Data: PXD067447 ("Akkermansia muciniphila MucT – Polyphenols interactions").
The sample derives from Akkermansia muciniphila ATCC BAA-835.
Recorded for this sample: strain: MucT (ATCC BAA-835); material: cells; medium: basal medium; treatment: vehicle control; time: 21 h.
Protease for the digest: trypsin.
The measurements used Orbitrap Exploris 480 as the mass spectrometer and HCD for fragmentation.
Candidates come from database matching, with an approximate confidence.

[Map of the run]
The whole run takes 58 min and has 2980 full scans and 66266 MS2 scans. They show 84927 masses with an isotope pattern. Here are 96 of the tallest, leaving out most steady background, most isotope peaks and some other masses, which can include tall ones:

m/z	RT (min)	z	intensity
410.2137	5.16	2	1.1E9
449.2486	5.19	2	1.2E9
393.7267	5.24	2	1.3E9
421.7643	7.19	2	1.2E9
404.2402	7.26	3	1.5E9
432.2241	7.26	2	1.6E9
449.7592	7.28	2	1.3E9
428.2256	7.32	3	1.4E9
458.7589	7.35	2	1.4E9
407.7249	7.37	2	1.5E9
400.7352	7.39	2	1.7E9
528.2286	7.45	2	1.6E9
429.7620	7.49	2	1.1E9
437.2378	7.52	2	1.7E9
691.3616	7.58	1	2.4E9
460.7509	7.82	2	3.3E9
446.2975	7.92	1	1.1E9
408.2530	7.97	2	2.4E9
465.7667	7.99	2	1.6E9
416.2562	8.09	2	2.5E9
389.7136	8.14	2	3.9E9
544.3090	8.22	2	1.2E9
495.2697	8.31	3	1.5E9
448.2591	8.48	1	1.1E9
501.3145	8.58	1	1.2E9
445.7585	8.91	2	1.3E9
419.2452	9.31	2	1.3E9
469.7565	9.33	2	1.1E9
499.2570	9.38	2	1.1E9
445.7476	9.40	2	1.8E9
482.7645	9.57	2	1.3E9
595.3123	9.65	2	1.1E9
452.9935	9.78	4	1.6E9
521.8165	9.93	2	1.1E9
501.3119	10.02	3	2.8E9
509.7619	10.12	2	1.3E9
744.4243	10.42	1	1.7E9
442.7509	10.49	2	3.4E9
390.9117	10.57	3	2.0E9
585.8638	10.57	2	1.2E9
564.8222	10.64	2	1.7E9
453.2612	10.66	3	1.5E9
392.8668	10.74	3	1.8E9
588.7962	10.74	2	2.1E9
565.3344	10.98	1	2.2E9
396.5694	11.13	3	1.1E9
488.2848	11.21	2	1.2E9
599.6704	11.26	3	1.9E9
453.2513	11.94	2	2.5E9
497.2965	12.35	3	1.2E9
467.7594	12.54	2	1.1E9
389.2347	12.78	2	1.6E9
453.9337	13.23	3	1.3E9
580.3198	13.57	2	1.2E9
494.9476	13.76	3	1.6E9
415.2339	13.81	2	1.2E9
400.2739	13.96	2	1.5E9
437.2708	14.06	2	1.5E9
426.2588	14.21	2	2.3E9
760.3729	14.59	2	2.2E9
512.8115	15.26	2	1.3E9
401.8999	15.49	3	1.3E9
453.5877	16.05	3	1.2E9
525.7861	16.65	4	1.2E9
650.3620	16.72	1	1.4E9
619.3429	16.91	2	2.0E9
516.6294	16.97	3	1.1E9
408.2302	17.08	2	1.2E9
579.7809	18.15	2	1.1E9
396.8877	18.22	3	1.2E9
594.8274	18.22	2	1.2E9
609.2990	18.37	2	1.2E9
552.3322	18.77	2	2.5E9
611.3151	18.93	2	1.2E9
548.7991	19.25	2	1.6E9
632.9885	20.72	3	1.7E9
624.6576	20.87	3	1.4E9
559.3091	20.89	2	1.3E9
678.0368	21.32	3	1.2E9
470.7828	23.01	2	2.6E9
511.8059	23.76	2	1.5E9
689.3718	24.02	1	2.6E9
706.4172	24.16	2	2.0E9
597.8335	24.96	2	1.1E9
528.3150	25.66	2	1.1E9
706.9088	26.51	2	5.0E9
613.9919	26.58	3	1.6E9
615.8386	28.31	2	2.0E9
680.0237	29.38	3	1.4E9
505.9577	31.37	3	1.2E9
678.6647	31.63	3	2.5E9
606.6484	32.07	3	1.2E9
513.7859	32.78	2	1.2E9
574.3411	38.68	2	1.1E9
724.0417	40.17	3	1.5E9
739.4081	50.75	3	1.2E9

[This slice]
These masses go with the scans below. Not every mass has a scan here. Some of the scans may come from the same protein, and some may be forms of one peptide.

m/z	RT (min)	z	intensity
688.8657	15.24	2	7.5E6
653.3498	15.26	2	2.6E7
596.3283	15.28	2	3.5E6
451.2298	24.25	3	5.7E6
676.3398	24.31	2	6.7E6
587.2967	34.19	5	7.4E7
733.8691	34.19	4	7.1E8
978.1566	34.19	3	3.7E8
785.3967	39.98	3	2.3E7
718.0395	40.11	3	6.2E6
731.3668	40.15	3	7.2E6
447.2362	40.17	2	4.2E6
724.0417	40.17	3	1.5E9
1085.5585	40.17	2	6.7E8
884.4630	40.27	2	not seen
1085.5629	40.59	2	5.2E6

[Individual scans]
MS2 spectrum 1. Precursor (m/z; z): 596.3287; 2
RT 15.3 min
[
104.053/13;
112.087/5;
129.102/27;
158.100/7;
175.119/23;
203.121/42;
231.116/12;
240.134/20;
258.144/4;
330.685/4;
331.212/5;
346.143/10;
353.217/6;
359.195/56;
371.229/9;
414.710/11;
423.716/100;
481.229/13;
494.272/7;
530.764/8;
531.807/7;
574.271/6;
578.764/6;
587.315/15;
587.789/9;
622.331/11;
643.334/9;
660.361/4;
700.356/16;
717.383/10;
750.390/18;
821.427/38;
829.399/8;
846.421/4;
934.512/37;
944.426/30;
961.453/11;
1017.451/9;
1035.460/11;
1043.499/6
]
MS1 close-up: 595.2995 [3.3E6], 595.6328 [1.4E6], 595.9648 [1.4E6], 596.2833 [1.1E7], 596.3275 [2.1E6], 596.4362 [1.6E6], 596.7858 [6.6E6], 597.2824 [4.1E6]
Peaks accounted for: y1 +R 175.119 | y3 +GV 331.212 | y4 +Y 494.272 | y5 +Q 622.331 | y6 +Q 750.390 | y7 +A 821.427 | y8 +L 934.512 | y9^2 +K 531.807 | b2 +EK 258.144 | b3 +L 371.229 | b2-18 240.134 | b3-18 353.217 | R-17 immonium 112.087
Best match: EKLAQQYGVR (99%)
Source protein: Thioredoxin domain (Amuc_0147, B2ULU7)

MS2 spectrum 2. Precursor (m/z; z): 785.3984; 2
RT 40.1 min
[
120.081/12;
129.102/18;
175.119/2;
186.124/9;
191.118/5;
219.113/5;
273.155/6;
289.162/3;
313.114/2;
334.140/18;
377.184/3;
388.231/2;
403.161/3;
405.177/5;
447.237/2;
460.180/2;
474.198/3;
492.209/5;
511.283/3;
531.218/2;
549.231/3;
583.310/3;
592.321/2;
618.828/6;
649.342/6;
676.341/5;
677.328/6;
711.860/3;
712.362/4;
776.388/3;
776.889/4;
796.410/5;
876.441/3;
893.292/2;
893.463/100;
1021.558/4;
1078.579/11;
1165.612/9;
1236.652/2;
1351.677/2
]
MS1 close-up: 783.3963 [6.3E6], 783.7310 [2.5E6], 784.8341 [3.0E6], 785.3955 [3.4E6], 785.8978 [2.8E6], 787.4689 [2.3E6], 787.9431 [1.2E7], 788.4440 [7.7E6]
Peaks accounted for: y1 +R 175.119 | y3 +GG 289.162 | y4 +V 388.231 | y6 +GF 592.321 | y7 +G 649.342 | y8 +F 796.410 | y9 +P 893.463 | y9^2 447.237 | y10 +K 1021.558 | y10^2 511.283 | y11 +G 1078.579 | y12 +S 1165.612 | y12^2 583.310 | y13 +A 1236.652 | y13^2 618.828 | y14 +D 1351.677 | y14^2 676.341 | y15^2 +A 711.860 | b2 +FA 219.113 | b3 +D 334.140 | b4 +A 405.177 | b5 +S 492.209 | b6 +G 549.231 | b7 +K 677.328 | y9-17 876.441 | b5-18 474.198 | b6-18 531.218 | a2 191.118 | a4 377.184 | precursor-18^2 776.388 | precursor-17^2 776.889 | int. GK 186.124 | int. SGK 273.155 | F immonium 120.081 | y15^2 13C 712.362
Best match: FADASGKPFGGFVGGR (99%)
Source protein: Thioredoxin domain (Amuc_0147, B2ULU7)

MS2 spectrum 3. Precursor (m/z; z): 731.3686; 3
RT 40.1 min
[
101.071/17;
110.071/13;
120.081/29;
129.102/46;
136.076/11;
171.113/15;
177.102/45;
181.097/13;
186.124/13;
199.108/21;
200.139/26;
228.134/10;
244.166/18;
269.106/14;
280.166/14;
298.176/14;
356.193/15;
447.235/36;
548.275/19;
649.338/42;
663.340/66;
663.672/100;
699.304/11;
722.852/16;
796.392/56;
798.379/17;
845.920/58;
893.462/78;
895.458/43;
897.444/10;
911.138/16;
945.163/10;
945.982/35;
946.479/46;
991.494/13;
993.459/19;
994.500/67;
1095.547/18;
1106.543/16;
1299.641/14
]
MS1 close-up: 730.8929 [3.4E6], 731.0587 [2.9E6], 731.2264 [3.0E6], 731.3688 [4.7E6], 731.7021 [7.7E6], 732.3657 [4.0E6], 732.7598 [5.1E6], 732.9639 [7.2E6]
Peaks accounted for: y7 649.338 | y9 +PF 893.462 | y9^2 447.235 | y15^2 722.852 | y16^2 +F 796.392 | y17^2 +V 845.920 | y18^2 +V 895.458 | y19^2 +T 945.982 | y20^2 +P 994.500 | y20^3 663.340 | b13 1299.641 | a2 177.102 | int. PT-28 171.113 | int. PT-18 181.097 | int. GK 186.124 | int. PT 199.108 | int. PTV-18 280.166 | int. PTV 298.176 | F immonium 120.081 | y20^3 13C 663.672 | y19^2 13C 946.479
Best match: GFPTVVFADASGKPFGGFVGGR, carrying a sodium ion in place of a proton (+21.982 Da) at an undetermined site (40%)
Source protein: Thioredoxin domain (Amuc_0147, B2ULU7), if the peptide is right

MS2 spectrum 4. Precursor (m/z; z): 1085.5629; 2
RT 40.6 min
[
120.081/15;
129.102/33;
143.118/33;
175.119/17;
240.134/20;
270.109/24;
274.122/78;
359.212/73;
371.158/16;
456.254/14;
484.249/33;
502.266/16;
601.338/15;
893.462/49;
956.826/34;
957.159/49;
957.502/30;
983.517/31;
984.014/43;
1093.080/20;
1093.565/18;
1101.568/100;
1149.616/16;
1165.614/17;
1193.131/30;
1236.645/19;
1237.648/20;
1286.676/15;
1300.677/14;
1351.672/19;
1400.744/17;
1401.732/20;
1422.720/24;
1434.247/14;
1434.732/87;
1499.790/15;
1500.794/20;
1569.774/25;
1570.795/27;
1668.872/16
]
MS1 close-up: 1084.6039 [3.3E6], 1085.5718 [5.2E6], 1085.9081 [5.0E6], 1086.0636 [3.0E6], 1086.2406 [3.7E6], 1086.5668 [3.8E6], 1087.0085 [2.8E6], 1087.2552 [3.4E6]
Against scan 2, this peptide measures about 600.33 Da heavier. Shared peaks include scan 2's y1, y9, y12, y13 and y14.
Peaks accounted for: y1 +R 175.119 | y9 893.462 | y12 +SGK 1165.614 | y13 +A 1236.645 | y14 +D 1351.672 | y15 +A 1422.720 | y16 +F 1569.774 | y17 +V 1668.872 | y20^2 +PTV 983.517 | b5 502.266 | b6 +V 601.338 | b5-18 484.249 | F immonium 120.081 | y20^2 13C 984.014 | y13 13C 1237.648
Best match: GFPTVVFADASGKPFGGFVGGR (90%)
Source protein: Thioredoxin domain (Amuc_0147, B2ULU7)

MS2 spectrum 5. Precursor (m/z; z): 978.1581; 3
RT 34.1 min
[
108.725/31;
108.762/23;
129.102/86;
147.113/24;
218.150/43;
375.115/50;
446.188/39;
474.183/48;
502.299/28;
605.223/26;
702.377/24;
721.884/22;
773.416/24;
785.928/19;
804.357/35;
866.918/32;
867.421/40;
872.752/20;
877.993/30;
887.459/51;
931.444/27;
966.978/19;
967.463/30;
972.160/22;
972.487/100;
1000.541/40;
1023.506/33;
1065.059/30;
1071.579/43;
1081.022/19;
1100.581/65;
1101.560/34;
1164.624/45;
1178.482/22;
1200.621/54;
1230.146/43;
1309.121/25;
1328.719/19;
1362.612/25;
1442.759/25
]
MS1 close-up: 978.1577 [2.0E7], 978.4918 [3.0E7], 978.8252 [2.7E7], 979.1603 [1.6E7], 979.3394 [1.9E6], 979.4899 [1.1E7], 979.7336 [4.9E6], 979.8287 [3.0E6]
Peaks accounted for: y1 +K 147.113 | y2 +A 218.150 | y5 +ANV 502.299 | y7 +AE 702.377 | y8 +A 773.416 | y9 +N 887.459 | y10 +L 1000.541 | y11 +A 1071.579 | y12 +E 1200.621 | y13 +K 1328.719 | y14 +N 1442.759 | y14^2 721.884 | y15^2 +K 785.928 | y17^2 +AL 877.993 | y20^2 +MQD 1065.059 | y21^2 +A 1100.581 | y22^2 +K 1164.624 | y23^2 +M 1230.146 | b4 375.115 | b5 +V 474.183 | b6 +M 605.223 | b8 +KA 804.357 | b11 +MQD 1178.482 | b13 +AL 1362.612 | b16^2 +KNK 866.918 | b17^2 +E 931.444 | b19^2 +AL 1023.506 | y1-18 129.102 | a5 446.188 | precursor-18^3 972.160 | precursor-17^3 972.487 | b16^2 13C 867.421
Best match: SGDDVMKAMQDALKNKEALNAAEANVAK (99%)
Source protein: Thioredoxin domain (Amuc_0147, B2ULU7)

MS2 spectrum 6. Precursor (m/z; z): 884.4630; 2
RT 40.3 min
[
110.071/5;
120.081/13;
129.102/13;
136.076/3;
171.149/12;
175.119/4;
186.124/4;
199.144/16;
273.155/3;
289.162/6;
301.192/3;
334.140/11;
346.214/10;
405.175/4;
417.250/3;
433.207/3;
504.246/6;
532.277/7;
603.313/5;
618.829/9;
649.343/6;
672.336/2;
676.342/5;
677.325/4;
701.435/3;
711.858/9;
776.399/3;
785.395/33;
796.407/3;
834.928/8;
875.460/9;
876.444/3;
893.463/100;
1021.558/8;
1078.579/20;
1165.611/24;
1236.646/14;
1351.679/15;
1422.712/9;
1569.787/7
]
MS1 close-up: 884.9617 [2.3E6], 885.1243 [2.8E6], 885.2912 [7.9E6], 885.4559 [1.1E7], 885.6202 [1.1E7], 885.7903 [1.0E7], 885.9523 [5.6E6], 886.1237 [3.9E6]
Compared with scan 2, this peptide measures about 198.13 Da heavier. Shared peaks include that scan's y10, y11, y12, y13, y13^2, y14, y14^2 and y15^2. Moved by the same mass: that scan's b2 to 417.250 (b4 here), b3 to 532.277 (b5 here), b4 to 603.313 (b6 here), b7 to 875.460 (b9 here).
Peaks accounted for: y1 +R 175.119 | y3 +GG 289.162 | y7 649.343 | y8 +F 796.407 | y9 +P 893.463 | y10 +K 1021.558 | y11 +G 1078.579 | y12 +S 1165.611 | y13 +A 1236.646 | y13^2 618.829 | y14 +D 1351.679 | y14^2 676.342 | y15 +A 1422.712 | y15^2 711.858 | y16 +F 1569.787 | y16^2 785.395 | y17^2 +V 834.928 | b2 +VV 199.144 | b3 +F 346.214 | b4 +A 417.250 | b5 +D 532.277 | b6 +A 603.313 | b9 +SGK 875.460 | y9-17 876.444 | b7-18 672.336 | a2 171.149 | int. GK 186.124 | int. SGK 273.155 | int. FAD 334.140 | int. FADA 405.175 | int. VFAD 433.207 | F immonium 120.081
Best match: VVFADASGKPFGGFVGGR (99%)
Source protein: Thioredoxin domain (Amuc_0147, B2ULU7)

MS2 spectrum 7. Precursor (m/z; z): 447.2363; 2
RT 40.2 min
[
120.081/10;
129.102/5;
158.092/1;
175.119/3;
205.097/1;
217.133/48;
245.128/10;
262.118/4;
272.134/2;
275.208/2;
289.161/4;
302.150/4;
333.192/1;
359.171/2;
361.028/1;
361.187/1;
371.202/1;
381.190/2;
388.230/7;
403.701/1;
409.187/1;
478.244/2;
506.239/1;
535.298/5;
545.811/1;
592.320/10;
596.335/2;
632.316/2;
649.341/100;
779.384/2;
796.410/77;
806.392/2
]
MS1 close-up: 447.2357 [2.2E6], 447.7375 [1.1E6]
Relative to scan 2, this peptide measures about 676.32 Da lighter. Shared peaks include scan 2's y1, y3, y4, y6, y7 and y8.
Peaks accounted for: y1 +R 175.119 | y3 +GG 289.161 | y4 +V 388.230 | y5 +F 535.298 | y6 +G 592.320 | y7 +G 649.341 | y8 +F 796.410 | b2 +PF 245.128 | b3 +G 302.150 | b4 +G 359.171 | b5 +F 506.239 | y1-17 158.092 | y3-17 272.134 | y4-17 371.202 | y7-17 632.316 | y8-17 779.384 | a2 217.133 | a5 478.244 | int. FG 205.097 | int. FGG 262.118 | int. GGFV 361.187 | int. FGGF 409.187 | F immonium 120.081
Best match: PFGGFVGGR (99%)
Source protein: Thioredoxin domain (Amuc_0147, B2ULU7)

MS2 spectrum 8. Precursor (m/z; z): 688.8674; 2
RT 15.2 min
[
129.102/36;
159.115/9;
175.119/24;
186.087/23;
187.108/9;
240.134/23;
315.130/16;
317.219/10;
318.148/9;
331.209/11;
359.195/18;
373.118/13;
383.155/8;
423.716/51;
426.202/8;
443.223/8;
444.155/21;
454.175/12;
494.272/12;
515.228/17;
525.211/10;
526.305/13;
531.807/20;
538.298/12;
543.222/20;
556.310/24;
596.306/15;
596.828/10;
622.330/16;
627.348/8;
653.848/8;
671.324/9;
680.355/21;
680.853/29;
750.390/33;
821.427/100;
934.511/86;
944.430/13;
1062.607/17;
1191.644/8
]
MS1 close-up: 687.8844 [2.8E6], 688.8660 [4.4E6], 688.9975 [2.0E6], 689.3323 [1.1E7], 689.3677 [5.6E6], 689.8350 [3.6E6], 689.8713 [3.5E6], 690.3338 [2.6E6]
Against scan 1, this peptide measures about 185.08 Da heavier. Shared peaks include scan 1's y1, y3, y4, y5, y6, y7, y8 and y9^2. Shifted by that mass: scan 1's b2 to 443.223 (b4 here), b3 to 556.310 (b5 here).
Peaks accounted for: y1 +R 175.119 | y3 +GV 331.209 | y4 +Y 494.272 | y5 +Q 622.330 | y6 +Q 750.390 | y7 +A 821.427 | y8 +L 934.511 | y9 +K 1062.607 | y9^2 531.807 | y10 +E 1191.644 | b2 +AN 186.087 | b3 +E 315.130 | b4 +K 443.223 | b5 +L 556.310 | b6 +A 627.348 | b4-17 426.202 | b5-18 538.298 | precursor-17^2 680.355 | precursor-17^2 13C 680.853
Best match: ANEKLAQQYGVR (99%)
Source protein: Thioredoxin domain (Amuc_0147, B2ULU7)

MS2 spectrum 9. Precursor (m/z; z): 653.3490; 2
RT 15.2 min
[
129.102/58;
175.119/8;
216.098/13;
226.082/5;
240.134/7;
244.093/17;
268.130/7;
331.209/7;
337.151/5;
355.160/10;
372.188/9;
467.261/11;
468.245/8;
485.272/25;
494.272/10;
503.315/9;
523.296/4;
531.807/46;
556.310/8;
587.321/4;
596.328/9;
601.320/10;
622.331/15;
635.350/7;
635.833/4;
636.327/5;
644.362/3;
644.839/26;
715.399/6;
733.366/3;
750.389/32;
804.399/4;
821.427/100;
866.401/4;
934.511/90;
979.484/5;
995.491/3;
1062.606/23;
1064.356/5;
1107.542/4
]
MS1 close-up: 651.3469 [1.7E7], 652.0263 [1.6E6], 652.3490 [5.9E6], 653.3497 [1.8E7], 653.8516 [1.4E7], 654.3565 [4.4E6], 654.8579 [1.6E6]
Compared with scan 8, the neutral mass is about 71.04 Da lighter. The two peak together, so the shorter may have broken off the longer in the ion source. Shared peaks include scan 8's y3, y4, y5, y6, y7, y8, y9 and y9^2. Moved by the same mass: scan 8's b3 to 244.093 (b2 here), b4 to 372.188 (b3 here), b5 to 485.272 (b4 here), b6 to 556.310 (b5 here).
Peaks accounted for: y1 +R 175.119 | y3 +GV 331.209 | y4 +Y 494.272 | y5 +Q 622.331 | y6 +Q 750.389 | y7 +A 821.427 | y8 +L 934.511 | y9 +K 1062.606 | y9^2 531.807 | y10^2 +E 596.328 | b2 +NE 244.093 | b3 +K 372.188 | b4 +L 485.272 | b5 +A 556.310 | y6-17 733.366 | y7-17 804.399 | y9-17^2 523.296 | y10-18^2 587.321 | b2-18 226.082 | b3-17 355.160 | b4-18 467.261 | b4-17 468.245 | a2 216.098 | precursor-17^2 644.839
Best match: NEKLAQQYGVR (99%)
Source protein: Thioredoxin domain (Amuc_0147, B2ULU7)

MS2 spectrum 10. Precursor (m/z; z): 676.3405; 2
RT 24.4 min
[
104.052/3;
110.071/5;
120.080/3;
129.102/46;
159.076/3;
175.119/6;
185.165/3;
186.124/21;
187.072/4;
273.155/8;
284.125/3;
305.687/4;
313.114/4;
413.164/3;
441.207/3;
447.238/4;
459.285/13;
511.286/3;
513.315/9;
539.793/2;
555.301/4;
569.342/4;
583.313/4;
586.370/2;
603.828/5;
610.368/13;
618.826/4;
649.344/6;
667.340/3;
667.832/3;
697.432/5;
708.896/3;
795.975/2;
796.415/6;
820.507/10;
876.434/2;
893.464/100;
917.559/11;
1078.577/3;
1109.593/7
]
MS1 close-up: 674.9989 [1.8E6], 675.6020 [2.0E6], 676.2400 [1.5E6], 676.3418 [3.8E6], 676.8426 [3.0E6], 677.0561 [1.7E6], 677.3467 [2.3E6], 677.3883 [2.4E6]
Relative to scan 2, the neutral mass is about 218.12 Da lighter. Shared peaks include scan 2's y7, y8, y9, y9^2, y10^2, y11, y12^2 and y13^2.
Peaks accounted for: y1 +R 175.119 | y7 649.344 | y8 +F 796.415 | y9 +P 893.464 | y9^2 447.238 | y10^2 +K 511.286 | y11 +G 1078.577 | y11^2 539.793 | y12^2 +S 583.313 | y13^2 +A 618.826 | b2 +DA 187.072 | y9-17 876.434 | b4-18 313.114 | b5-18 441.207 | a2 159.076 | precursor-18^2 667.340 | precursor-17^2 667.832 | int. GK 186.124 | int. SGK 273.155 | F immonium 120.080
Best match: DASGKPFGGFVGGR (99%)
Source protein: Thioredoxin domain (Amuc_0147, B2ULU7)

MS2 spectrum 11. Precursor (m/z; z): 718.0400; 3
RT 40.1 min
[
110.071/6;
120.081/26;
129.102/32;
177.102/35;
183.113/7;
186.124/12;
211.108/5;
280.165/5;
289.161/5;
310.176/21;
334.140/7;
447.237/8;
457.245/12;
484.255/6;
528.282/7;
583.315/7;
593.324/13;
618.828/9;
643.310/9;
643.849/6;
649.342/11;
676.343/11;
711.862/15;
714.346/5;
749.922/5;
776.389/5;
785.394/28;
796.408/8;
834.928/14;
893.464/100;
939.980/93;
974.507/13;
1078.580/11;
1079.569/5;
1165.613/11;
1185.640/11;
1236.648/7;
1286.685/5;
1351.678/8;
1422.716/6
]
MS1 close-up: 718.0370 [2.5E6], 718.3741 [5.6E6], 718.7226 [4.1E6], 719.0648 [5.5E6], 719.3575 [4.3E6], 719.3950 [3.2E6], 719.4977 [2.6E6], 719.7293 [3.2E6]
Relative to scan 4, this peptide measures about 18.01 Da lighter. Shared peaks include scan 4's y9, y12, y13, y14 and y15. Moved by the same mass, divided by the ion's charge: scan 4's b5 to 484.255, y20^2 to 974.507.
Peaks accounted for: y3 +GGR 289.161 | y7 649.342 | y8 +F 796.408 | y9 +P 893.464 | y9^2 447.237 | y11 +GK 1078.580 | y12 +S 1165.613 | y13 +A 1236.648 | y13^2 618.828 | y14 +D 1351.678 | y14^2 676.343 | y15 +A 1422.716 | y15^2 711.862 | y16^2 +F 785.394 | y17^2 +V 834.928 | y20^2 +PT[-18.0106]V 974.507 | b5 484.255 | y16-18^2 776.389 | a2 177.102 | int. T[-18.0106]V 183.113 | int. GK 186.124 | int. PT[-18.0106]V 280.165 | int. FAD 334.140 | F immonium 120.081
Best match: GFPT[-18.0106]VVFADASGKPFGGFVGGR (85%)
Source protein: Thioredoxin domain (Amuc_0147, B2ULU7)

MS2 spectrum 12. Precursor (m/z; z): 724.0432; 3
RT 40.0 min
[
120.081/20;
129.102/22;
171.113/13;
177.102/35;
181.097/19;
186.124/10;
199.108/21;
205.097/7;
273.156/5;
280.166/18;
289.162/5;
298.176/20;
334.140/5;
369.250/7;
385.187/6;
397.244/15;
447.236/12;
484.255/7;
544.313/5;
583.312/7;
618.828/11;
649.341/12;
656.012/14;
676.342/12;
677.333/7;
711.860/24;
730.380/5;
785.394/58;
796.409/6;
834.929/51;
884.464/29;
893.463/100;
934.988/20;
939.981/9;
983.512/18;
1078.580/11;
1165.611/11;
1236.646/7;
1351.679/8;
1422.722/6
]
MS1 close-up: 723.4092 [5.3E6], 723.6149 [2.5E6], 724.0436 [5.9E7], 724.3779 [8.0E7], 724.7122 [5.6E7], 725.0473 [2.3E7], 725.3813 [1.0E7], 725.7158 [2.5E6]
Same neutral mass as scan 4, in a different charge state. Recurring here: scan 4's y9, y12, y13, y14, y15 and y20^2.
Peaks accounted for: y3 +GGR 289.162 | y7 649.341 | y8 +F 796.409 | y9 +P 893.463 | y9^2 447.236 | y11 +GK 1078.580 | y12 +S 1165.611 | y12^2 583.312 | y13 +A 1236.646 | y13^2 618.828 | y14 +D 1351.679 | y14^2 676.342 | y15 +A 1422.722 | y15^2 711.860 | y16^2 +F 785.394 | y17^2 +V 834.929 | y18^2 +V 884.464 | y19^2 +T 934.988 | y20^2 +P 983.512 | y20^3 656.012 | b2 +GF 205.097 | b4-18 385.187 | b5-18 484.255 | a2 177.102 | int. PT-28 171.113 | int. PT-18 181.097 | int. GK 186.124 | int. PT 199.108 | int. SGK 273.156 | int. PTV-18 280.166 | int. PTV 298.176 | int. FAD 334.140 | int. PTVV 397.244 | int. PTVVF 544.313 | F immonium 120.081
Best match: GFPTVVFADASGKPFGGFVGGR (99%)
Source protein: Thioredoxin domain (Amuc_0147, B2ULU7)

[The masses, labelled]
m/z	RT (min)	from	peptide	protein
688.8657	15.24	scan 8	ANEKLAQQYGVR	Thioredoxin domain (B2ULU7)
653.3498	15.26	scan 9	NEKLAQQYGVR	Thioredoxin domain (B2ULU7)
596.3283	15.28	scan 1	EKLAQQYGVR	Thioredoxin domain (B2ULU7)
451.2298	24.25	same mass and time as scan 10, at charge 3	DASGKPFGGFVGGR	Thioredoxin domain (B2ULU7)
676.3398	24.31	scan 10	DASGKPFGGFVGGR	Thioredoxin domain (B2ULU7)
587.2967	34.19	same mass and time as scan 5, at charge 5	SGDDVMKAMQDALKNKEALNAAEANVAK	Thioredoxin domain (B2ULU7)
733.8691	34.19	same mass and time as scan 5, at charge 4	SGDDVMKAMQDALKNKEALNAAEANVAK	Thioredoxin domain (B2ULU7)
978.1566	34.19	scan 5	SGDDVMKAMQDALKNKEALNAAEANVAK	Thioredoxin domain (B2ULU7)
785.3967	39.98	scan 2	FADASGKPFGGFVGGR	Thioredoxin domain (B2ULU7)
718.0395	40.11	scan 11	GFPT[-18.0106]VVFADASGKPFGGFVGGR	Thioredoxin domain (B2ULU7)
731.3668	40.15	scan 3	GFPTVVFADASGKPFGGFVGGR with a sodium ion in place of a proton (+21.982 Da); the site is not settled (only a guess)	Thioredoxin domain (B2ULU7), if the peptide is right
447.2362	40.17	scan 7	PFGGFVGGR	Thioredoxin domain (B2ULU7)
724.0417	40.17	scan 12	GFPTVVFADASGKPFGGFVGGR	Thioredoxin domain (B2ULU7)
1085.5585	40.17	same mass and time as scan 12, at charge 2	GFPTVVFADASGKPFGGFVGGR	Thioredoxin domain (B2ULU7)
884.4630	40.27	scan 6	VVFADASGKPFGGFVGGR	Thioredoxin domain (B2ULU7)
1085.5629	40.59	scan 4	GFPTVVFADASGKPFGGFVGGR	Thioredoxin domain (B2ULU7)

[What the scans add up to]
- Scans 1, 2, 4, 5, 6, 7, 8, 9, 10, 11 and 12: 9 peptides of Thioredoxin domain (Amuc_0147, B2ULU7). These scans cover residues 95-156 of its 321 residues. Scan 3 may belong here too.